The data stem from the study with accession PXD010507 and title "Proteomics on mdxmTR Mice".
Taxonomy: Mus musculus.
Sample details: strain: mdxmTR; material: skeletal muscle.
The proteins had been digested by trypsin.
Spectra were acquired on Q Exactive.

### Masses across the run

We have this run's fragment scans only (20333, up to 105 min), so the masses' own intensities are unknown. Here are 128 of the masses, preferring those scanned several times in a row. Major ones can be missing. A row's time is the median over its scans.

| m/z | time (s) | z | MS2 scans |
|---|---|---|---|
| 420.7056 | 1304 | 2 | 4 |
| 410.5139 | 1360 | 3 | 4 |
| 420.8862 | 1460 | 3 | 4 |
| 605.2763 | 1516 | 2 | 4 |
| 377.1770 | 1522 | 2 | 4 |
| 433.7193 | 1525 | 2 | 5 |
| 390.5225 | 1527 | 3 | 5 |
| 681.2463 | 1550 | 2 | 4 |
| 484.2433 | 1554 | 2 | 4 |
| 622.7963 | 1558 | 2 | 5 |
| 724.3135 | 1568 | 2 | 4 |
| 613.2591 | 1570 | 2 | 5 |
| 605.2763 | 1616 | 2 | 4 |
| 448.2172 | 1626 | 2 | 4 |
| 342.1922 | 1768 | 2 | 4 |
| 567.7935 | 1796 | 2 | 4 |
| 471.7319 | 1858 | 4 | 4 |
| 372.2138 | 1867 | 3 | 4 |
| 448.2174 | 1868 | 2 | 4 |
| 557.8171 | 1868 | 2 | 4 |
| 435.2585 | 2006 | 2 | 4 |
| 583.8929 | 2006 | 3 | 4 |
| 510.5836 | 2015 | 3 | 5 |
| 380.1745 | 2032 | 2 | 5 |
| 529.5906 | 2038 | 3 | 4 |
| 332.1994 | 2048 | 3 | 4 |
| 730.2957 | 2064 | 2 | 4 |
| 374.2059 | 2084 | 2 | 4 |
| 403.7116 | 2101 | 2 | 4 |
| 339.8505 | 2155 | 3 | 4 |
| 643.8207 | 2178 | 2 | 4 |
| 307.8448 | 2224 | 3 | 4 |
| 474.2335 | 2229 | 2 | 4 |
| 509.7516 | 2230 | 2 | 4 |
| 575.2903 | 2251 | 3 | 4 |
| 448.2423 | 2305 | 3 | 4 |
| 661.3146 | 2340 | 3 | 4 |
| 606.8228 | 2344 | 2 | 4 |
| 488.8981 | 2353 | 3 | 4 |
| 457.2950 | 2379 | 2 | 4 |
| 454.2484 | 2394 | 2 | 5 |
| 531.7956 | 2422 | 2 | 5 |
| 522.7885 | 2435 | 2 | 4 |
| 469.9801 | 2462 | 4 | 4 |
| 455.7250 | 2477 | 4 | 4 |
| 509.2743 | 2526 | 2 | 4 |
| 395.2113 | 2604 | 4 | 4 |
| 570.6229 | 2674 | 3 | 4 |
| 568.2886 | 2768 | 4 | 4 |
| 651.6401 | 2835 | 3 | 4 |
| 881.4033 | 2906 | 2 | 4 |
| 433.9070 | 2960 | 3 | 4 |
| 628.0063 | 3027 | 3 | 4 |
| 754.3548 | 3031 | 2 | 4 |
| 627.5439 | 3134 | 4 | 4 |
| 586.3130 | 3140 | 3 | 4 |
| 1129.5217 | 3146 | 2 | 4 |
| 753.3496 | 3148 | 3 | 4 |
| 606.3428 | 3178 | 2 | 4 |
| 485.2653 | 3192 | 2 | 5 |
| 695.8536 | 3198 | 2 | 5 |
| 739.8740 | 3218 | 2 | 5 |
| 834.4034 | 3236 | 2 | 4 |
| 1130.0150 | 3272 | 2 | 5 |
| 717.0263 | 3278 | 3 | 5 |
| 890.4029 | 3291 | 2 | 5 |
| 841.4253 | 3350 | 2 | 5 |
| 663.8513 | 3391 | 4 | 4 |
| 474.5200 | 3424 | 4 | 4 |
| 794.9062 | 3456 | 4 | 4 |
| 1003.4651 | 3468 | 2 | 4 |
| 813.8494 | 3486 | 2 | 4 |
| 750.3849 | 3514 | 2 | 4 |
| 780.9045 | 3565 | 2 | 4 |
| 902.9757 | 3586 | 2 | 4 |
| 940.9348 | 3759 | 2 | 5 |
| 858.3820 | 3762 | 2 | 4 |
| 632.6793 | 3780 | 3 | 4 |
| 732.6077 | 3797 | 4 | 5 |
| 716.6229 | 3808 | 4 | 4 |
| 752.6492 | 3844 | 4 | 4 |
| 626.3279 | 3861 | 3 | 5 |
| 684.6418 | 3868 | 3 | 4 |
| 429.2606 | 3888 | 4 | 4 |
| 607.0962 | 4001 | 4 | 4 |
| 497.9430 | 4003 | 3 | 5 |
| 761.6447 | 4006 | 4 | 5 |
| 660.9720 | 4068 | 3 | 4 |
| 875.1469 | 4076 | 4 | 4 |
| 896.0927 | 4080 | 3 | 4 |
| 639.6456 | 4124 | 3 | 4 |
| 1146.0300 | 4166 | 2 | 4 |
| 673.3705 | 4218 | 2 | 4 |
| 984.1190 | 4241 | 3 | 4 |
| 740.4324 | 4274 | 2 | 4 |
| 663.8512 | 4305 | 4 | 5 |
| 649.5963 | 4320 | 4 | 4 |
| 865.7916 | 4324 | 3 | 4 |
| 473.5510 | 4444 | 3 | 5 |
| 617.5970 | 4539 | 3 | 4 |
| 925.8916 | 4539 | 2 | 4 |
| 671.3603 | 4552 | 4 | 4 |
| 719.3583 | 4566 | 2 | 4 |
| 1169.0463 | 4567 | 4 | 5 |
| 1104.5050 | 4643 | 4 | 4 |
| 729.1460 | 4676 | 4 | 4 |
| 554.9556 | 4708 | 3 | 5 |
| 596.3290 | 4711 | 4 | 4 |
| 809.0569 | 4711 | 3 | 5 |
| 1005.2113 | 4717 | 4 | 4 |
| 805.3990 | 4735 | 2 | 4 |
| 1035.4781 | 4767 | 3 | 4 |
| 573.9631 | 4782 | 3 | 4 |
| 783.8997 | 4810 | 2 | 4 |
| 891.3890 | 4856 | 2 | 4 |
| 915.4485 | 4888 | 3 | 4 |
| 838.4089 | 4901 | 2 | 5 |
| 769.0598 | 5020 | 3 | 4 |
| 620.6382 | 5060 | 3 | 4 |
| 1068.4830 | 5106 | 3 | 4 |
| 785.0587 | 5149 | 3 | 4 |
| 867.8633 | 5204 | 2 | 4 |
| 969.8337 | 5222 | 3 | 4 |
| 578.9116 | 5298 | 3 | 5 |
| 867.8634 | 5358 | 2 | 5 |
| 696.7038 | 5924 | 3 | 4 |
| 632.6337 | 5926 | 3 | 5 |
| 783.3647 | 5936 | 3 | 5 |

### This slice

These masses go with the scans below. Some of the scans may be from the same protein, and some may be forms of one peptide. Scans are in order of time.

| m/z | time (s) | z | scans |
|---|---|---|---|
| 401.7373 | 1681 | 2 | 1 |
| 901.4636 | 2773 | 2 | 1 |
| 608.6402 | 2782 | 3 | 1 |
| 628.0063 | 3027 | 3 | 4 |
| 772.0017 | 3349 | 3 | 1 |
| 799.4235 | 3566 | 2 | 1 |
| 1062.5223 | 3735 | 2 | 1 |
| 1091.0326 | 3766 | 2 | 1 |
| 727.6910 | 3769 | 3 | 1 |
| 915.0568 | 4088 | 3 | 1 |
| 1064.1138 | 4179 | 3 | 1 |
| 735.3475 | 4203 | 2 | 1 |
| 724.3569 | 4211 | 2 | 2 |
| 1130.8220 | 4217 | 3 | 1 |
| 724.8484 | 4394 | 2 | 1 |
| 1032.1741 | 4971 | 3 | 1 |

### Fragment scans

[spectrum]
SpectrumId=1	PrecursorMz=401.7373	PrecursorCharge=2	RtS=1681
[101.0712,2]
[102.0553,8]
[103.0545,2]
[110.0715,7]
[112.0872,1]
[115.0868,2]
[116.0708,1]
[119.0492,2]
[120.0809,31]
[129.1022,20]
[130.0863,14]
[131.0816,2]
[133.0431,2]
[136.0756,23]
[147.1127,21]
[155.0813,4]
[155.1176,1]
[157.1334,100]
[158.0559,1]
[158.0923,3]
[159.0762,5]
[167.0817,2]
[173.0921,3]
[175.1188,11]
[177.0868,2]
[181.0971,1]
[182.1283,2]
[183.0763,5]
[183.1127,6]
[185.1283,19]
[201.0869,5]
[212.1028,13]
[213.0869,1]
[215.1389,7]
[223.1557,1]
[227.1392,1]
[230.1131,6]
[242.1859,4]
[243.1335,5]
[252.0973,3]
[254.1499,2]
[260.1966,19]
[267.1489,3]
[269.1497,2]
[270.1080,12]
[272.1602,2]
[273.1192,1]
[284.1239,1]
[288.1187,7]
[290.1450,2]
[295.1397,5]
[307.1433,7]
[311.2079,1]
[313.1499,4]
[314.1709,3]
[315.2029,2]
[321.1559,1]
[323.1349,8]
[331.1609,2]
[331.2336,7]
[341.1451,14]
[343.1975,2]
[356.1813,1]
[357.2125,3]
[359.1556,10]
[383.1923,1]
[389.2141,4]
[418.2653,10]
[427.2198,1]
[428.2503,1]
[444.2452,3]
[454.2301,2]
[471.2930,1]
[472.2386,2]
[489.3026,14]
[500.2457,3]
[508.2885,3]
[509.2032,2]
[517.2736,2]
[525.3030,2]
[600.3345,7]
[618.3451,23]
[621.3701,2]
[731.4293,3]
Rank 1: ALEQTLK
Probability correct: 90%
From: DnaJ homolog subfamily C member 24 (Dnajc24, Q91ZF0)
Ion assignments: 157.13 is a2 | 618.35 is y5 | 147.11 is y1 | 129.10 is y1-H2O | 185.13 is b2 | 260.20 is y2 | 489.30 is y4 | 341.15 is int EQT-H2O | 130.09 is y1-NH3 | 212.10 is int QT-H2O | 359.16 is int EQT | 102.06 is imm E | 600.33 is y5-H2O | 215.14 is int TL | 230.11 is int QT | 243.13 is int LE | 242.19 is y2-H2O | 357.21 is y6-H2O 2+ | 314.17 is b3 | 731.43 is y6 | 472.24 is int LEQT | 343.20 is int QTL | 101.07 is imm Q | 471.29 is y4-H2O

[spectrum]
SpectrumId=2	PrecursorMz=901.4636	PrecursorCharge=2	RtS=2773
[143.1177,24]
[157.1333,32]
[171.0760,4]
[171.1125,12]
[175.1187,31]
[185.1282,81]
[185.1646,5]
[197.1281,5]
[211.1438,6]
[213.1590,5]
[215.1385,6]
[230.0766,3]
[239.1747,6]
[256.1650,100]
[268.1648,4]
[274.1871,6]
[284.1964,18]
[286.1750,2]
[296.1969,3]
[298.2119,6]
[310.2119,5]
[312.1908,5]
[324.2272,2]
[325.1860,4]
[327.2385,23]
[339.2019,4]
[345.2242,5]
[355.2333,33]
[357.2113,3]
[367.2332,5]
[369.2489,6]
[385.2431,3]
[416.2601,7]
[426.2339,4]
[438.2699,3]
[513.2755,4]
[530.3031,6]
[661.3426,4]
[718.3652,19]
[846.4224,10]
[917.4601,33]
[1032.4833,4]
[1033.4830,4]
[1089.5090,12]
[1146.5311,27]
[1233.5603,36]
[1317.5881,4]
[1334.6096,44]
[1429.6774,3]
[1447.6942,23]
Rank 1: AIAVLTSGGDAQGMNAAVR
Probability correct: 99%
From: ATP-dependent 6-phosphofructokinase, muscle type (Pfkm, P47857)
Ion assignments: 256.17 is b3 | 185.13 is b2 | 1334.61 is y14 | 1233.56 is y13 | 917.46 is y9 | 355.23 is b4 | 157.13 is a2 | 175.12 is y1 | 1146.53 is y12 | 143.12 is int AV-CO | 327.24 is a4 | 1447.69 is y15 | 718.37 is y7 | 284.20 is int IAV | 1089.51 is y11 | 171.11 is int AV | 846.42 is y8 | 416.26 is y4 | 274.19 is y2 | 530.30 is y5 | 215.14 is int LT | 345.22 is y3 | 213.16 is int VL | 185.16 is int VL-CO | 197.13 is int LT-H2O | 1317.59 is y14-NH3 | 513.28 is y5-NH3 | 1033.48 is y10 13C | 1032.48 is y10 | 661.34 is y6 | 1429.68 is y15-H2O | 230.08 is int GGD | 385.24 is int AVLT

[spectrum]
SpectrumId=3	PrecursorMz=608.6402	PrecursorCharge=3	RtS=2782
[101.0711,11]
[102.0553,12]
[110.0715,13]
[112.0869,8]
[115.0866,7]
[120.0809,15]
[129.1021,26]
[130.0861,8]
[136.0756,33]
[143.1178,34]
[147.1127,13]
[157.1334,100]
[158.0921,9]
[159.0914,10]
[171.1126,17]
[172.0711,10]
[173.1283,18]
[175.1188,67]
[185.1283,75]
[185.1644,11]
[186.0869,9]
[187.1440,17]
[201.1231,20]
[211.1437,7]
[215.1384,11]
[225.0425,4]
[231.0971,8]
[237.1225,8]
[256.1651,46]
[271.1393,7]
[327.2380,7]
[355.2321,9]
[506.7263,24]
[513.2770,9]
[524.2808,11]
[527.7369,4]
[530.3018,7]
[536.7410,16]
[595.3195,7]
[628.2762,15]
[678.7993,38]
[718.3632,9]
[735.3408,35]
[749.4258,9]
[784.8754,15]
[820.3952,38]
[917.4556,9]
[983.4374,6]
Compared with scan 2, this peptide measures about 21.99 Da heavier. Shared peaks include that scan's b2, b3, b4, y1, y5, y7 and y9.
Rank 1: AIAVLTSGGDAQGMNAAVR plus a sodium ion in place of a proton (+21.982 Da), site not determined
Probability correct: 90%
From: ATP-dependent 6-phosphofructokinase, muscle type (Pfkm, P47857)
Ion assignments: 157.13 is a2 | 185.13 is b2 | 175.12 is y1 | 256.17 is b3 | 820.40 is y17 2+ | 678.80 is y14 2+ | 735.34 is y15 2+ | 143.12 is int AV-CO | 187.14 is int LT-CO | 171.11 is int AV | 784.88 is y16 2+ | 628.28 is y13 2+ | 101.07 is imm Q | 215.14 is int LT | 917.46 is y9 | 355.23 is b4 | 186.09 is int QG | 718.36 is y7 | 513.28 is y5-NH3 | 158.09 is y1-NH3 | 112.09 is imm R-NH3 | 530.30 is y5 | 327.24 is a4 | 527.74 is y10 2+

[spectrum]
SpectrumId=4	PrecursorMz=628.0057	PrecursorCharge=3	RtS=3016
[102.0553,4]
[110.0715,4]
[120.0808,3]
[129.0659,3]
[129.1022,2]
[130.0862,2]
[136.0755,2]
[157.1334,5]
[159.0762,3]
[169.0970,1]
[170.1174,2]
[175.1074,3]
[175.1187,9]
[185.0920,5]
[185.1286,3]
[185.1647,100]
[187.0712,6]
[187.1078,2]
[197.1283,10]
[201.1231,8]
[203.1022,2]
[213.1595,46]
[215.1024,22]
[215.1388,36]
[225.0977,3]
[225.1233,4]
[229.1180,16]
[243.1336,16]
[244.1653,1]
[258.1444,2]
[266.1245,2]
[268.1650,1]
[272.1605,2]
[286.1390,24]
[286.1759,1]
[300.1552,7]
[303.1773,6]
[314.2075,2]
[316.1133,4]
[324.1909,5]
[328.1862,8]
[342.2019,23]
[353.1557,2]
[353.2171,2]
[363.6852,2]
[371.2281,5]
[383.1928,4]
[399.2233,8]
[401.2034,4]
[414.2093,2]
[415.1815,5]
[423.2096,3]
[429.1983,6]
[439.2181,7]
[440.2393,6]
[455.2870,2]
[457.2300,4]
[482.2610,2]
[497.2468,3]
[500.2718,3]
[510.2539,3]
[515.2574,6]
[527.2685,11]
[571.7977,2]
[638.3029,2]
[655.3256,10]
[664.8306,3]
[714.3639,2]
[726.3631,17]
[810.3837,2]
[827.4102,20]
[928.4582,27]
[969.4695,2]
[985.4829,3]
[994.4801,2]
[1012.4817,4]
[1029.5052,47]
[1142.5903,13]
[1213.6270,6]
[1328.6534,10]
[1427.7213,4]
Rank 1: IVEIVDAITTTAQSHQR
Probability correct: 99%
From: ATP-dependent 6-phosphofructokinase, muscle type (Pfkm, P47857)
Ion assignments: 185.16 is a2 | 1029.51 is y9 | 213.16 is b2 | 215.14 is int IT | 928.46 is y8 | 286.14 is int VDA | 342.20 is b3 | 215.10 is int VD | 827.41 is y7 | 726.36 is y6 | 243.13 is int EI | 229.12 is int VE | 1142.59 is y10 | 527.27 is y4 | 1328.65 is y12 | 197.13 is int IT-H2O | 655.33 is y5 | 175.12 is y1 | 328.19 is int IVD | 201.12 is int VE-CO | 399.22 is int IVDA | 300.16 is int DAI | 515.26 is y9 2+ | 187.07 is int DA | 303.18 is y2 | 440.24 is y3 | 1213.63 is y11 | 157.13 is int AI-CO | 324.19 is b3-H2O | 185.09 is int TT-H2O | 457.23 is int EIVD | 102.06 is imm E | 401.20 is int DAIT | 1427.72 is y13 | 1012.48 is y9-NH3 | 110.07 is imm H | 225.12 is int EI-H2O | 185.13 is int AI | 225.10 is int SH | 159.08 is int DA-CO | 423.21 is y3-NH3 | 664.83 is y12 2+ | 175.11 is int TT-CO | 810.38 is y7-NH3 | 187.11 is int VD-CO | 353.16 is int QSH | 571.80 is y10 2+ | 314.21 is a3 | 414.21 is y7 2+ | 638.30 is y5-NH3 | 363.69 is y6 2+ | 455.29 is b4 | 203.10 is int TT | 266.12 is int HQ | 714.36 is y13 2+ | 268.17 is int AIT-H2O | 286.18 is int AIT

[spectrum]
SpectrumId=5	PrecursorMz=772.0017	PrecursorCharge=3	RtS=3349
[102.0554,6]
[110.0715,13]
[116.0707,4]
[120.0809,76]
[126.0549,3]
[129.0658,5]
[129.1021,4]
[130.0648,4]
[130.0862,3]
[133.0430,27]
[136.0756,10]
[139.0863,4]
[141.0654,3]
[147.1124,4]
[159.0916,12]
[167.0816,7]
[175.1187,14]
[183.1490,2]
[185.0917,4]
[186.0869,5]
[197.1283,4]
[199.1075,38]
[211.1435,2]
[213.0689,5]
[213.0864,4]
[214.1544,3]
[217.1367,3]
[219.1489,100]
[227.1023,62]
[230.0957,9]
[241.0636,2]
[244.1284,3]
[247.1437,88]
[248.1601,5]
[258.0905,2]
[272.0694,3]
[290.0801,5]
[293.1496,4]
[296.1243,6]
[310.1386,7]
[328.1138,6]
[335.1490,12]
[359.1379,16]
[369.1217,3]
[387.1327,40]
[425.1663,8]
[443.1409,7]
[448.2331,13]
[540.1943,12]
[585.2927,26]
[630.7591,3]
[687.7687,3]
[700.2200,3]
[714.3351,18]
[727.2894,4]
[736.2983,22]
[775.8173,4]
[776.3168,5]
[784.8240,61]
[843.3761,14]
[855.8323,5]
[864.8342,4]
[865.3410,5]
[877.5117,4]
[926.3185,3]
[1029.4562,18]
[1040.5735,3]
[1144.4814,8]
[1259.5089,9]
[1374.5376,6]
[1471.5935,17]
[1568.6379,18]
Rank 1: VFIPEC(cam)PPDDDWEEHLC(cam)R
Probability correct: 99%
From: ATP-dependent 6-phosphofructokinase, muscle type (Pfkm, P47857)
Ion assignments: 219.15 is a2 | 247.14 is b2 | 120.08 is imm F | 227.10 is int PE | 784.82 is y12 2+ | 387.13 is int PEC(cam) | 199.11 is int PE-CO | 133.04 is imm C(cam) | 585.29 is y4 | 736.30 is y11 2+ | 1029.46 is y7 | 1568.64 is y12 | 714.34 is y5 | 175.12 is y1 | 843.38 is y6 | 110.07 is imm H | 448.23 is y3 | 335.15 is y2 | 159.09 is imm W | 540.19 is int PPDDD | 1259.51 is y9 | 230.10 is int C(cam)P-CO | 425.17 is int PPDD | 1144.48 is y8 | 443.14 is int PDDD | 310.14 is int PPD | 1374.54 is y10 | 102.06 is imm E | 328.11 is int PDD | 865.34 is y13 2+ 13C | 776.32 is y12-NH3 2+ | 290.08 is int EC(cam) | 855.83 is y13-H2O 2+ | 727.29 is y11-H2O 2+ | 775.82 is y12-H2O 2+ | 864.83 is y13 2+ | 293.15 is y4 2+ | 213.09 is int PD | 185.09 is int PD-CO | 272.07 is int EC(cam)-H2O | 687.77 is y10 2+ | 369.12 is int PEC(cam)-H2O | 183.15 is int IP-CO | 211.14 is int IP | 258.09 is int C(cam)P

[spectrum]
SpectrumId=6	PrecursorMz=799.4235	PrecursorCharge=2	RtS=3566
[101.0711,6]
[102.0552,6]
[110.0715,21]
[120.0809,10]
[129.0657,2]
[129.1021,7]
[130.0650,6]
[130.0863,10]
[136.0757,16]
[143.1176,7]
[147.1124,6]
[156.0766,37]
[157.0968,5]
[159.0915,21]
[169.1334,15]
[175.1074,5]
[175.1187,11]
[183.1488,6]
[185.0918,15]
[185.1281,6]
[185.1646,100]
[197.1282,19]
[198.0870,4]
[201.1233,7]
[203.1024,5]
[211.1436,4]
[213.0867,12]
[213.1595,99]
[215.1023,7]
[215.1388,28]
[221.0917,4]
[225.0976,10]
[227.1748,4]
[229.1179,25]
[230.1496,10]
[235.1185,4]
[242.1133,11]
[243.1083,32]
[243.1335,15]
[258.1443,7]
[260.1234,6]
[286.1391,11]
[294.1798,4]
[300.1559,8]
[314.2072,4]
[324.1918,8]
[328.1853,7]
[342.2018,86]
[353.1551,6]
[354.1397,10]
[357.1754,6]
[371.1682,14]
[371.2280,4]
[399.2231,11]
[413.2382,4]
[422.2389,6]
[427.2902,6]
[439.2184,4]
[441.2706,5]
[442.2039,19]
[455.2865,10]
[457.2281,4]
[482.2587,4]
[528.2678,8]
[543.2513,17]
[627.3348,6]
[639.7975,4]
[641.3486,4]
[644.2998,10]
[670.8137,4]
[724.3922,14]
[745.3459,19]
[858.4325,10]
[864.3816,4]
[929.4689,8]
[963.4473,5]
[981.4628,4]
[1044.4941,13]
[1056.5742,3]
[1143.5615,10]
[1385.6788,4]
Relative to scan 4, this peptide measures about 284.16 Da lighter. Shared peaks include that scan's b2, b3 and b4. Moved by the same mass: that scan's y3 to 156.08 (y1 here), y4 to 243.11 (y2 here), y5 to 371.17 (y3 here), y6 to 442.20 (y4 here), y7 to 543.25 (y5 here).
Rank 1: IVEIVDAITTTAQSH
Probability correct: 99%
From: ATP-dependent 6-phosphofructokinase, muscle type (Pfkm, P47857)
Ion assignments: 185.16 is a2 | 213.16 is b2 | 342.20 is b3 | 156.08 is y1 | 243.11 is y2 | 215.14 is int IT | 229.12 is int VE | 110.07 is imm H | 442.20 is y4 | 197.13 is int IT-H2O | 745.35 is y7 | 543.25 is y5 | 243.13 is int EI | 185.09 is int TT-H2O | 371.17 is y3 | 1044.49 is y10 | 286.14 is int VDA | 399.22 is int IVDA | 354.14 is y3-NH3 | 1143.56 is y11 | 644.30 is y6 | 225.10 is y2-H2O | 455.29 is b4 | 858.43 is y8 | 929.47 is y9 | 300.16 is int DAI | 324.19 is b3-H2O | 201.12 is int VE-CO | 215.10 is int VD | 328.19 is int IVD | 353.16 is y3-H2O | 101.07 is imm Q | 427.29 is a4 | 185.13 is int AI | 102.06 is imm E | 441.27 is int VEIV | 175.11 is int TT-CO | 203.10 is int TT | 457.23 is int EIVD | 1385.68 is y13 | 314.21 is a3

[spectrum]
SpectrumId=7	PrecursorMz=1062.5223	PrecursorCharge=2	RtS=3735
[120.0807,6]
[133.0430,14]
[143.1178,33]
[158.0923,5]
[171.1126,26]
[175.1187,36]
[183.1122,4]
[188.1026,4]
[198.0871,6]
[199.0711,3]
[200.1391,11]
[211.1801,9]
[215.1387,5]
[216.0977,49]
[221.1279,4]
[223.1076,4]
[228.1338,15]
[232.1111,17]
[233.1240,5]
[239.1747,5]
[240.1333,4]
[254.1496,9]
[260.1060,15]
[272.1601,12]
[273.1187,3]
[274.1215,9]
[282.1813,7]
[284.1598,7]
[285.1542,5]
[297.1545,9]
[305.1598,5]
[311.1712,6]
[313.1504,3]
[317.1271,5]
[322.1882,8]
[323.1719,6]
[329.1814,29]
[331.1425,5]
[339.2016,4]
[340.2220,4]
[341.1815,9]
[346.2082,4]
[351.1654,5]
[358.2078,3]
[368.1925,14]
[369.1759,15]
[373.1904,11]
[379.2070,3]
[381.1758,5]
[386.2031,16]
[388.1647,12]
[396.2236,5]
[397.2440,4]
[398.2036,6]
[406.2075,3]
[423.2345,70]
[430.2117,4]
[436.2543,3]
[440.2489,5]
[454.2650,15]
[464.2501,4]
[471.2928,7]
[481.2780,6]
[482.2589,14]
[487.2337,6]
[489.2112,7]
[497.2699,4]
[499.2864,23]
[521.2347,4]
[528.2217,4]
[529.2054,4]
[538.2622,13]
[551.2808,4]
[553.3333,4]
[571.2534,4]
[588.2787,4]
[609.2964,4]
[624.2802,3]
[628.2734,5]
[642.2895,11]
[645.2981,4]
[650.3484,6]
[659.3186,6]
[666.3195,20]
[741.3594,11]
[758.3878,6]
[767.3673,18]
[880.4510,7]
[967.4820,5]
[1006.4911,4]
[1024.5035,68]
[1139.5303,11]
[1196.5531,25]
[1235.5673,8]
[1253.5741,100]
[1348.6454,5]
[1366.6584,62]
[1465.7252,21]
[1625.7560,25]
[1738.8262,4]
Rank 1: GITNLC(cam)VIGGDGSLTGADTFR
Probability correct: 99%
From: ATP-dependent 6-phosphofructokinase, muscle type (Pfkm, P47857)
Ion assignments: 1253.57 is y13 | 423.23 is y3 | 1024.50 is y10 | 1366.66 is y14 | 216.10 is int TN | 175.12 is y1 | 143.12 is a2 | 329.18 is int ITN | 171.11 is b2 | 1196.55 is y12 | 1625.76 is y16 | 499.29 is b5 | 1465.73 is y15 | 666.32 is y6 | 767.37 is y7 | 232.11 is int C(cam)V-CO | 386.20 is b4 | 228.13 is int NL | 369.18 is b4-NH3 | 260.11 is int C(cam)V | 133.04 is imm C(cam) | 368.19 is b4-H2O | 482.26 is b5-NH3 | 538.26 is y4 | 272.16 is b3 | 388.16 is int NLC(cam) | 741.36 is b7-NH3 | 642.29 is b6-NH3 | 373.19 is int LC(cam)V | 1139.53 is y11 | 200.14 is int NL-CO | 254.15 is b3-H2O | 274.12 is int LC(cam) | 322.19 is y2 | 1235.57 is y13-H2O | 880.45 is y8 | 489.21 is int TNLC(cam) | 471.29 is a5 | 758.39 is b7 | 198.09 is int TN-H2O | 120.08 is imm F | 487.23 is int NLC(cam)V | 481.28 is b5-H2O | 311.17 is int ITN-H2O | 659.32 is b6 | 1348.65 is y14-H2O | 305.16 is y2-NH3 | 158.09 is y1-NH3 | 967.48 is y9 | 215.14 is int IT | 188.10 is int TN-CO | 609.30 is y5 | 1738.83 is y17 | 430.21 is int C(cam)VIG | 521.23 is y4-NH3 | 1006.49 is y10-H2O | 358.21 is a4 | 406.21 is y3-NH3

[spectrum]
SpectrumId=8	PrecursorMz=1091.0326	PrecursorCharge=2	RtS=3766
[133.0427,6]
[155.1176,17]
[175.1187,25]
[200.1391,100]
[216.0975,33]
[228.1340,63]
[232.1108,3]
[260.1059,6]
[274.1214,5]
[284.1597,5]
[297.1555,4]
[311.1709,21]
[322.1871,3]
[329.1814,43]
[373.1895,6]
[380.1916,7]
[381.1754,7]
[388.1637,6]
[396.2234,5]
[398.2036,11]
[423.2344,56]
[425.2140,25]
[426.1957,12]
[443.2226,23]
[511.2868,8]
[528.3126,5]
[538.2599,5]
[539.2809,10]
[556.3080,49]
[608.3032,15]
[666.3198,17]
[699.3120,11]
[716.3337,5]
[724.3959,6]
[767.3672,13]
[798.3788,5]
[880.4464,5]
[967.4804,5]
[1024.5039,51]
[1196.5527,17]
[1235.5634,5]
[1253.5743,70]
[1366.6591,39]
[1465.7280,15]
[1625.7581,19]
Compared with scan 7, this peptide measures about 57.02 Da heavier. Recurring here: that scan's y8, y9, y10, y12, y13, y14, y15 and y16. Shifted by that mass: scan 7's b2 to 228.13, b3 to 329.18, b4 to 443.22, b5 to 556.31, b6 to 716.33.
Rank 1: (cam)-GITNLC(cam)VIGGDGSLTGADTFR
Probability correct: 50%
Also possible: something unlisted, probability 50%
From: ATP-dependent 6-phosphofructokinase, muscle type (Pfkm, P47857), if the peptide is right
Ion assignments: 200.14 is a2 | 1253.57 is y13 | 228.13 is b2 | 423.23 is y3 | 1024.50 is y10 | 556.31 is b5 | 329.18 is b3 | 1366.66 is y14 | 216.10 is int TN | 175.12 is y1 | 425.21 is b4-H2O | 443.22 is b4 | 311.17 is b3-H2O | 1625.76 is y16 | 666.32 is y6 | 1196.55 is y12 | 1465.73 is y15 | 767.37 is y7 | 426.20 is b4-NH3 | 699.31 is b6-NH3 | 539.28 is b5-NH3 | 260.11 is int C(cam)V | 133.04 is imm C(cam) | 388.16 is int NLC(cam) | 373.19 is int LC(cam)V | 716.33 is b6 | 274.12 is int LC(cam) | 967.48 is y9 | 538.26 is y4 | 798.38 is b7-NH3 | 880.45 is y8 | 528.31 is a5 | 1235.56 is y13-H2O | 322.19 is y2 | 232.11 is int C(cam)V-CO

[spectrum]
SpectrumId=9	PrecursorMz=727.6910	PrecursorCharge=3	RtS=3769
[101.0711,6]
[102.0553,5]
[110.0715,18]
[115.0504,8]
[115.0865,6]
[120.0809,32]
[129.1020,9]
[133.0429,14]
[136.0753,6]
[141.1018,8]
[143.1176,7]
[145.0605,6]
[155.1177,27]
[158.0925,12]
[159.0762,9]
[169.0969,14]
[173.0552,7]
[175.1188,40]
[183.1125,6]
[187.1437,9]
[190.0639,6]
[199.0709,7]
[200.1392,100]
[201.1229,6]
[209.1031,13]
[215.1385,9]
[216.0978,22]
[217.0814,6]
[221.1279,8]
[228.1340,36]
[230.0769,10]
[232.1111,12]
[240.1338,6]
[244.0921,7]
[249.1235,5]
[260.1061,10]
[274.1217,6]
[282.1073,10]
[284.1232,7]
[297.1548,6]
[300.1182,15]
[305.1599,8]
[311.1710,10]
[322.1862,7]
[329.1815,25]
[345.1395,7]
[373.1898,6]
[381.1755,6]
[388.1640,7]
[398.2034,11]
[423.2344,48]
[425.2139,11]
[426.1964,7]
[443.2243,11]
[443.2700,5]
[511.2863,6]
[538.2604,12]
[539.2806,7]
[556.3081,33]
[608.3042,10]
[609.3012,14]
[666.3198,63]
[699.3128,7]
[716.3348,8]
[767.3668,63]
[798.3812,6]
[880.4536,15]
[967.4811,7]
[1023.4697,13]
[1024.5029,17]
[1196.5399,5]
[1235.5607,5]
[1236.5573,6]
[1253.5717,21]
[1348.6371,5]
Against scan 7, the neutral mass is about 57.02 Da heavier. Recurring here: that scan's y4, y5, y6, y7, y8, y9, y10 and y13. Moved by the same mass: scan 7's b2 to 228.13, b3 to 329.18, b4 to 443.22, b5 to 556.31, b6 to 716.33.
Rank 1: (cam)-GITNLC(cam)VIGGDGSLTGADTFR
Probability correct: 80%
Also possible: something unlisted, probability 20%
From: ATP-dependent 6-phosphofructokinase, muscle type (Pfkm, P47857), if the peptide is right
Ion assignments: 200.14 is a2 | 767.37 is y7 | 666.32 is y6 | 423.23 is y3 | 175.12 is y1 | 228.13 is b2 | 556.31 is b5 | 120.08 is imm F | 329.18 is b3 | 216.10 is int TN | 1253.57 is y13 | 1024.50 is y10 | 880.45 is y8 | 133.04 is imm C(cam) | 609.30 is y5 | 158.09 is y1-NH3 | 538.26 is y4 | 232.11 is int C(cam)V-CO | 443.22 is b4 | 425.21 is b4-H2O | 311.17 is b3-H2O | 230.08 is int GGD | 260.11 is int C(cam)V | 215.14 is int IT | 187.14 is int IT-CO | 159.08 is int TG | 305.16 is y2-NH3 | 115.05 is b1 | 716.33 is b6 | 221.13 is int TF-CO | 322.19 is y2 | 199.07 is int DT-H2O | 173.06 is int GD | 699.31 is b6-NH3 | 967.48 is y9 | 539.28 is b5-NH3 | 426.20 is b4-NH3 | 345.14 is int TGAD | 388.16 is int NLC(cam) | 244.09 is int GAD | 201.12 is int SL | 217.08 is int DT | 798.38 is b7-NH3 | 274.12 is int LC(cam) | 145.06 is int GS | 1236.56 is y13-NH3 | 373.19 is int LC(cam)V | 183.11 is int SL-H2O | 1235.56 is y13-H2O | 1348.64 is y14-H2O | 249.12 is int TF

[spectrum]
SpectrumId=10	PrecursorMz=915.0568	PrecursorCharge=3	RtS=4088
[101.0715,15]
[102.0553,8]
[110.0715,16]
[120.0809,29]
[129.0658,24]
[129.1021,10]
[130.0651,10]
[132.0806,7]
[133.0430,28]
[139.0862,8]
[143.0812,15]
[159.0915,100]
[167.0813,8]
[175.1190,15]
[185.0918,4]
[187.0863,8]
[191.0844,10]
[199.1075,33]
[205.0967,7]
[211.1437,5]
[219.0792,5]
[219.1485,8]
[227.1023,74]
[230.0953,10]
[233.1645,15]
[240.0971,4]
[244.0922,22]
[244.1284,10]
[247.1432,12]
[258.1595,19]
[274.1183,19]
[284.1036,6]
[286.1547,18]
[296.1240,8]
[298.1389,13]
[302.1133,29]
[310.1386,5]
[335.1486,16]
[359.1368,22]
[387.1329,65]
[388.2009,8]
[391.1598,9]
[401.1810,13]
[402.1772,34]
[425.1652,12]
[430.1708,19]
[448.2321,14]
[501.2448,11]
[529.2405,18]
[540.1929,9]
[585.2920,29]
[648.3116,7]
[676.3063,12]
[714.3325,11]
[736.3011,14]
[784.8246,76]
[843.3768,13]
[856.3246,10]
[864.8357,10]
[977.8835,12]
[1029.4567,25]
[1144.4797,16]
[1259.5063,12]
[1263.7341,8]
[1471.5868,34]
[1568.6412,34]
Compared with scan 5, this peptide measures about 429.17 Da heavier. The peaks in common include that scan's y6, y7, y8, y9, y11 2+, y12, y12 2+ and y13 2+. Moved by the same mass: scan 5's b2 to 676.31 (b6 here).
Rank 1: GADWVFIPEC(cam)PPDDDWEEHLC(cam)R
Probability correct: 99%
From: ATP-dependent 6-phosphofructokinase, muscle type (Pfkm, P47857)
Ion assignments: 159.09 is imm W | 784.82 is y12 2+ | 227.10 is int PE | 387.13 is int PEC(cam) | 1568.64 is y12 | 402.18 is a4 | 1471.59 is y11 | 199.11 is int PE-CO | 302.11 is int DW | 585.29 is y4 | 120.08 is imm F | 133.04 is imm C(cam) | 1029.46 is y7 | 129.07 is b2 | 244.09 is b3 | 430.17 is b4 | 258.16 is int WV-CO | 274.12 is int DW-CO | 529.24 is b5 | 286.15 is int WV | 110.07 is imm H | 335.15 is y2 | 1144.48 is y8 | 101.07 is a2 | 175.12 is y1 | 736.30 is y11 2+ | 448.23 is y3 | 401.18 is int DWV | 843.38 is y6 | 977.88 is y15 2+ | 247.14 is int VF | 425.17 is int PPDD | 1259.51 is y9 | 676.31 is b6 | 714.33 is y5 | 501.24 is a5 | 864.84 is y13 2+ | 856.32 is y13-NH3 2+ | 540.19 is int PPDDD | 219.15 is int VF-CO | 102.06 is imm E | 648.31 is a6 | 211.14 is int IP | 310.14 is int PPD

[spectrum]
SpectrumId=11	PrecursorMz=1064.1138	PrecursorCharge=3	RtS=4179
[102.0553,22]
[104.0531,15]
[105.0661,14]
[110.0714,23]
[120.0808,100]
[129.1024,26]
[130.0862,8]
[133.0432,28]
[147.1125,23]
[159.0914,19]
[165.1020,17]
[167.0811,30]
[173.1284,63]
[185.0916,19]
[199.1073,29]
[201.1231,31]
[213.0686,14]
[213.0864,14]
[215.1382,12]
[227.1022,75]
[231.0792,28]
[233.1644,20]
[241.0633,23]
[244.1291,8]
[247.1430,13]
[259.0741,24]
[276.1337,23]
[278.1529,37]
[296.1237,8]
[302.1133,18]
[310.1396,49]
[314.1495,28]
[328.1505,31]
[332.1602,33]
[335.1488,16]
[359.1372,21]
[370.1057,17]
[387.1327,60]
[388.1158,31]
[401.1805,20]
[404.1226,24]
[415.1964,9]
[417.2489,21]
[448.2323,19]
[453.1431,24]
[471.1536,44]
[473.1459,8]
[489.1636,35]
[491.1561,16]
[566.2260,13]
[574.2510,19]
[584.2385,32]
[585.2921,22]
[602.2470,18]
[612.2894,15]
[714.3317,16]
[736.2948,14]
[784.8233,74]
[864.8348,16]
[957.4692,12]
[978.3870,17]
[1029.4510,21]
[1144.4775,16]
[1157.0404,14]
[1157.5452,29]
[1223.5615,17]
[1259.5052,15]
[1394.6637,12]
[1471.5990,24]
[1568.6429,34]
Relative to scan 10, the neutral mass is about 447.17 Da heavier. Recurring here: scan 10's y7, y8, y9, y11, y11 2+, y12, y12 2+ and y13 2+.
Rank 1: SLSC(cam)GADWVFIPEC(cam)PPDDDWEEHLC(cam)R
Probability correct: 90%
From: ATP-dependent 6-phosphofructokinase, muscle type (Pfkm, P47857)
Ion assignments: 120.08 is imm F | 784.82 is y12 2+ | 173.13 is a2 | 387.13 is int PEC(cam) | 310.14 is int PPD | 1568.64 is y12 | 201.12 is b2 | 133.04 is imm C(cam) | 1471.60 is y11 | 404.12 is int C(cam)GAD | 110.07 is imm H | 102.06 is imm E | 585.29 is y4 | 1029.45 is y7 | 401.18 is int DWV | 448.23 is y3 | 159.09 is imm W | 1144.48 is y8 | 335.15 is y2 | 714.33 is y5 | 864.83 is y13 2+ | 1259.51 is y9 | 736.29 is y11 2+

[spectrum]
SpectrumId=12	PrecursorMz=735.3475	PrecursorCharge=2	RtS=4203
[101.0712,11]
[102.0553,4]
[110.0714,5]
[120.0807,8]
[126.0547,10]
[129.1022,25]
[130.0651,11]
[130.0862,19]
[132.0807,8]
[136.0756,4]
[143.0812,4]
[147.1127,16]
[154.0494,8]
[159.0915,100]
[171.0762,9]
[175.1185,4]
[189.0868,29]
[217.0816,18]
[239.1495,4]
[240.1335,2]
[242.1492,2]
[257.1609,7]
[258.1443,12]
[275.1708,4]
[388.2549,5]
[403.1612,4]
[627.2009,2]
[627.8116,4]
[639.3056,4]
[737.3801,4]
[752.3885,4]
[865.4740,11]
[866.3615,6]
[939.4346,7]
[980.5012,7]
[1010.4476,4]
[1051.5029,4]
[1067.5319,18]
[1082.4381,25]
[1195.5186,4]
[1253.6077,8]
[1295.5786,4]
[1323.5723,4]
Rank 1: SEWSDLLNDLQK, carrying a sodium ion in place of a proton (+21.982 Da) at an undetermined site
Probability correct: 90%
From: ATP-dependent 6-phosphofructokinase, muscle type (Pfkm, P47857)
Ion assignments: 159.09 is imm W | 189.09 is a2 | 129.10 is y1-H2O | 1082.44 is b9 | 130.09 is y1-NH3 | 1067.53 is y9 | 217.08 is b2 | 147.11 is y1 | 258.14 is y2-NH3 | 865.47 is y7 | 101.07 is imm Q | 1253.61 is y10 | 257.16 is y2-H2O | 980.50 is y8 | 388.25 is y3 | 1323.57 is b11 | 1295.58 is a11 | 1195.52 is b10 | 752.39 is y6 | 639.31 is y5 | 403.16 is b3 | 275.17 is y2 | 102.06 is imm E | 242.15 is int LQ

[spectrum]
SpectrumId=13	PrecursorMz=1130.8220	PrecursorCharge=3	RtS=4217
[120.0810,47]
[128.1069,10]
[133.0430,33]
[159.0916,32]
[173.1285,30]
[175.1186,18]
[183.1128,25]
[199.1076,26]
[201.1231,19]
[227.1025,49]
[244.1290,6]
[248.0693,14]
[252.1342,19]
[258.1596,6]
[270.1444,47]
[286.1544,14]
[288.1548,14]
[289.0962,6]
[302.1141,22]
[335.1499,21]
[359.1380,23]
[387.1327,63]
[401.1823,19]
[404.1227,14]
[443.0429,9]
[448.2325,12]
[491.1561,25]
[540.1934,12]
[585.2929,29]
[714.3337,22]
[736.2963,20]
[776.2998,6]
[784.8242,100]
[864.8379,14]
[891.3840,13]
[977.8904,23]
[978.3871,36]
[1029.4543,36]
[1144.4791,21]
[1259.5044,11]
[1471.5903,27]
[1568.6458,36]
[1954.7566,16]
Relative to scan 11, the neutral mass is about 200.12 Da heavier. The peaks in common include that scan's y7, y8, y9, y11, y11 2+, y12, y12 2+ and y13 2+.
Rank 1: VTSLSC(cam)GADWVFIPEC(cam)PPDDDWEEHLC(cam)R
Probability correct: 99%
From: ATP-dependent 6-phosphofructokinase, muscle type (Pfkm, P47857)
Ion assignments: 784.82 is y12 2+ | 387.13 is int PEC(cam) | 227.10 is int PE | 120.08 is imm F | 270.14 is b3-H2O | 978.39 is y15 2+ 13C | 1029.45 is y7 | 1568.65 is y12 | 133.04 is imm C(cam) | 159.09 is imm W | 173.13 is a2 | 585.29 is y4 | 1471.59 is y11 | 199.11 is int PE-CO | 183.11 is b2-H2O | 977.89 is y15 2+ | 714.33 is y5 | 302.11 is int DW | 1144.48 is y8 | 335.15 is y2 | 736.30 is y11 2+ | 201.12 is b2 | 401.18 is int DWV | 175.12 is y1 | 1954.76 is y15 | 286.15 is int WV | 864.84 is y13 2+ | 288.15 is b3 | 248.07 is int SC(cam) | 404.12 is int C(cam)GAD | 891.38 is b9 | 448.23 is y3 | 540.19 is int PPDDD | 1259.50 is y9 | 258.16 is int WV-CO | 289.10 is int C(cam)GA

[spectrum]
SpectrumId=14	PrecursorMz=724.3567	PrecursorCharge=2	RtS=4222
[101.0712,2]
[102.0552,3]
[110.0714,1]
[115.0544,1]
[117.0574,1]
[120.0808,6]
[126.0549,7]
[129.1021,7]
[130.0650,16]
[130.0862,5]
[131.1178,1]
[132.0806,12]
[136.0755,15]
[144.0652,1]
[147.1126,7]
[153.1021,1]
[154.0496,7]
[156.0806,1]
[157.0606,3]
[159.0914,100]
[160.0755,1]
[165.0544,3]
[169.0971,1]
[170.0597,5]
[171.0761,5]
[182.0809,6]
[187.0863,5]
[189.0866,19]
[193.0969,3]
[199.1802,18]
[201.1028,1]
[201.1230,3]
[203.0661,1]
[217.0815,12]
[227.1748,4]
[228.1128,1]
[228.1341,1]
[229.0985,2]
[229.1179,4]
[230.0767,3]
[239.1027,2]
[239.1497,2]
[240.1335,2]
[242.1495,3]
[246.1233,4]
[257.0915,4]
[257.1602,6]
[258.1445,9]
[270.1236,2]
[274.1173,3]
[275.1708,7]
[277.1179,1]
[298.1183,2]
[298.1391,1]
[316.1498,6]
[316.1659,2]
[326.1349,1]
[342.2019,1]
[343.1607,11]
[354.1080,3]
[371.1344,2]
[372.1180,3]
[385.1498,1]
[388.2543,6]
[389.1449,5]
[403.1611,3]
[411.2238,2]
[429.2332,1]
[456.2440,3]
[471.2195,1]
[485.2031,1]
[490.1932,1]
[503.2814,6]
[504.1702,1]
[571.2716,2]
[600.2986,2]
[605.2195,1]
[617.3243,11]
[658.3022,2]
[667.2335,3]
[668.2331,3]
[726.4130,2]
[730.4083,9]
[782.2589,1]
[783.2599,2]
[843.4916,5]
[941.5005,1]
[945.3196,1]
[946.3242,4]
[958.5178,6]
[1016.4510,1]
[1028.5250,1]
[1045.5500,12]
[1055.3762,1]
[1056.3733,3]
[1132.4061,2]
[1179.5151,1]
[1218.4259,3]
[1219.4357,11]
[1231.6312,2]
Compared with scan 12, the neutral mass is about 21.98 Da lighter. Shared peaks include scan 12's b2, b3, y1, y2 and y3. Shifted by that mass: scan 12's y5 to 617.32, y6 to 730.41, y7 to 843.49, y8 to 958.52, y9 to 1045.55.
Rank 1: SEWSDLLNDLQK
Probability correct: 99%
From: ATP-dependent 6-phosphofructokinase, muscle type (Pfkm, P47857)
Ion assignments: 159.09 is imm W | 189.09 is a2 | 199.18 is int LL-CO | 217.08 is b2 | 1045.55 is y9 | 343.16 is int LND | 617.32 is y5 | 258.14 is y2-NH3 | 730.41 is y6 | 129.10 is y1-H2O | 147.11 is y1 | 275.17 is y2 | 388.25 is y3 | 958.52 is y8 | 316.15 is int SDL | 503.28 is y4 | 257.16 is y2-H2O | 389.14 is int WSD | 843.49 is y7 | 130.09 is y1-NH3 | 227.17 is int LL | 229.12 is int DL | 246.12 is int WS-CO | 274.12 is int WS | 201.12 is int DL-CO | 102.06 is imm E | 230.08 is int ND | 242.15 is int LQ | 403.16 is b3 | 456.24 is int DLLN | 101.07 is imm Q | 1231.63 is y10 | 371.13 is int WSD-H2O | 600.30 is y5-NH3 | 1028.53 is y9-NH3 | 471.22 is int NDLQ | 490.19 is b4 | 298.14 is int SDL-H2O | 228.13 is int LN | 429.23 is int SDLL | 342.20 is int DLL | 605.22 is b5 | 385.15 is b3-H2O | 203.07 is int SD | 941.50 is y8-NH3

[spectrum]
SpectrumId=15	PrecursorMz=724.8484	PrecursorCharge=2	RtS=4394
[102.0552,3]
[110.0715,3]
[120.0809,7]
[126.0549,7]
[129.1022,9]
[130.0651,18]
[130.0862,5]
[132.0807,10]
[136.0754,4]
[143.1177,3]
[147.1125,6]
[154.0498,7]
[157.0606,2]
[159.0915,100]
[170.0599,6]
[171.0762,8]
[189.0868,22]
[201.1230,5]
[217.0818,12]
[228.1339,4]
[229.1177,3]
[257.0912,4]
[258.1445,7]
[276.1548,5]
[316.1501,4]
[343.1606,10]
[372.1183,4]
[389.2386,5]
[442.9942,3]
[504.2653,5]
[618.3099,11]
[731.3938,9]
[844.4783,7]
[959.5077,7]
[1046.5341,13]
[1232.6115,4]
Compared with scan 14, the neutral mass is about 0.98 Da heavier. Recurring here: that scan's b2 and y1. Moved by the same mass: that scan's y2 to 276.15, y3 to 389.24, y4 to 504.27, y5 to 618.31, y6 to 731.39.
Rank 1: SEWSDLLNDLQ(deam)K
Probability correct: 99%
From: ATP-dependent 6-phosphofructokinase, muscle type (Pfkm, P47857)
Ion assignments: 159.09 is imm W | 189.09 is a2 | 1046.53 is y9 | 217.08 is b2 | 618.31 is y5 | 343.16 is int LND | 731.39 is y6 | 129.10 is y1-H2O | 959.51 is y8 | 844.48 is y7 | 258.14 is y2-H2O | 147.11 is y1 | 130.09 is y1-NH3 | 389.24 is y3 | 276.15 is y2 | 504.27 is y4 | 201.12 is int DL-CO | 316.15 is int SDL | 228.13 is int LN | 1232.61 is y10 | 102.06 is imm E | 229.12 is int DL

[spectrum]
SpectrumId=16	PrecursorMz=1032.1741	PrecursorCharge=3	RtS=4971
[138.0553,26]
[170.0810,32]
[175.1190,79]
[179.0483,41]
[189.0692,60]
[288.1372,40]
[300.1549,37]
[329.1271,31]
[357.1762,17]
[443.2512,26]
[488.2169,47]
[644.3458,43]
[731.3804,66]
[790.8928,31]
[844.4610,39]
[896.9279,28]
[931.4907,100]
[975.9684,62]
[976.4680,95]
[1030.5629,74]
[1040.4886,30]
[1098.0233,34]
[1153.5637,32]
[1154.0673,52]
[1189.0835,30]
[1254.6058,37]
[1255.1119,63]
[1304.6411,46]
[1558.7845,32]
Rank 1: MGVEAVMALLEGTPDTPAC(cam)VVSLSGNQAVR, carrying a sodium ion in place of a proton (+21.982 Da) at an undetermined site
Probability correct: 90%
From: ATP-dependent 6-phosphofructokinase, muscle type (Pfkm, P47857)
Ion assignments: 931.49 is y9 | 976.47 is y19 2+ 13C | 175.12 is y1 | 1030.56 is y10 | 731.38 is y7 | 1255.11 is y24 2+ 13C | 975.97 is y19 2+ | 189.07 is b2 | 1154.07 is y22 2+ 13C | 488.22 is b5 | 644.35 is y6 | 288.14 is b3 | 844.46 is y8 | 1254.61 is y24 2+ | 300.15 is int VEA | 1153.56 is y22 2+ | 1558.78 is y15 | 329.13 is int PAC(cam) | 1040.49 is y20 2+ | 1189.08 is y23 2+ | 896.93 is y17 2+ | 357.18 is int GVEA

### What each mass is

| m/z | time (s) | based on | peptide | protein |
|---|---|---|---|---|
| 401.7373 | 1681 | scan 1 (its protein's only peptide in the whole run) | ALEQTLK | Dnajc24 (rests on one peptide) |
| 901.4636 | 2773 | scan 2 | AIAVLTSGGDAQGMNAAVR | Pfkm |
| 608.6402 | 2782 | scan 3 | AIAVLTSGGDAQGMNAAVR with a sodium ion in place of a proton (+21.982 Da) (unlocalised) | Pfkm |
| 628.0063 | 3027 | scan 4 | IVEIVDAITTTAQSHQR | Pfkm |
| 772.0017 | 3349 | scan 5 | VFIPEC(cam)PPDDDWEEHLC(cam)R | Pfkm |
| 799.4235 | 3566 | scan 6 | IVEIVDAITTTAQSH | Pfkm |
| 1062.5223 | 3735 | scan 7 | GITNLC(cam)VIGGDGSLTGADTFR | Pfkm |
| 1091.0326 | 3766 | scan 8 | (cam)-GITNLC(cam)VIGGDGSLTGADTFR (uncertain) | Pfkm, if the peptide is right |
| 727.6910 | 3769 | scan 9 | (cam)-GITNLC(cam)VIGGDGSLTGADTFR (uncertain) | Pfkm, if the peptide is right |
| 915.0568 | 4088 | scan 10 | GADWVFIPEC(cam)PPDDDWEEHLC(cam)R | Pfkm |
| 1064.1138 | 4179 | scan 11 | SLSC(cam)GADWVFIPEC(cam)PPDDDWEEHLC(cam)R | Pfkm |
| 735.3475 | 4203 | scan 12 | SEWSDLLNDLQK, carrying a sodium ion in place of a proton (+21.982 Da) at an undetermined site | Pfkm |
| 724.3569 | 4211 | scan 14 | SEWSDLLNDLQK | Pfkm |
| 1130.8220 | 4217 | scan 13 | VTSLSC(cam)GADWVFIPEC(cam)PPDDDWEEHLC(cam)R | Pfkm |
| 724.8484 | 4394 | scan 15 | SEWSDLLNDLQ(deam)K | Pfkm |
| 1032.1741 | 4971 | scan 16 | MGVEAVMALLEGTPDTPAC(cam)VVSLSGNQAVR with a sodium ion in place of a proton (+21.982 Da) (unlocalised) | Pfkm |

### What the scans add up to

- Scans 2, 3, 4, 5, 6, 7, 10, 11, 12, 13, 14, 15 and 16: 10 peptides of ATP-dependent 6-phosphofructokinase, muscle type (Pfkm, P47857). These scans cover residues 17-35, 109-141, 185-201, 218-245 and 316-345 of its 780 residues. Scans 8 and 9 may belong here too.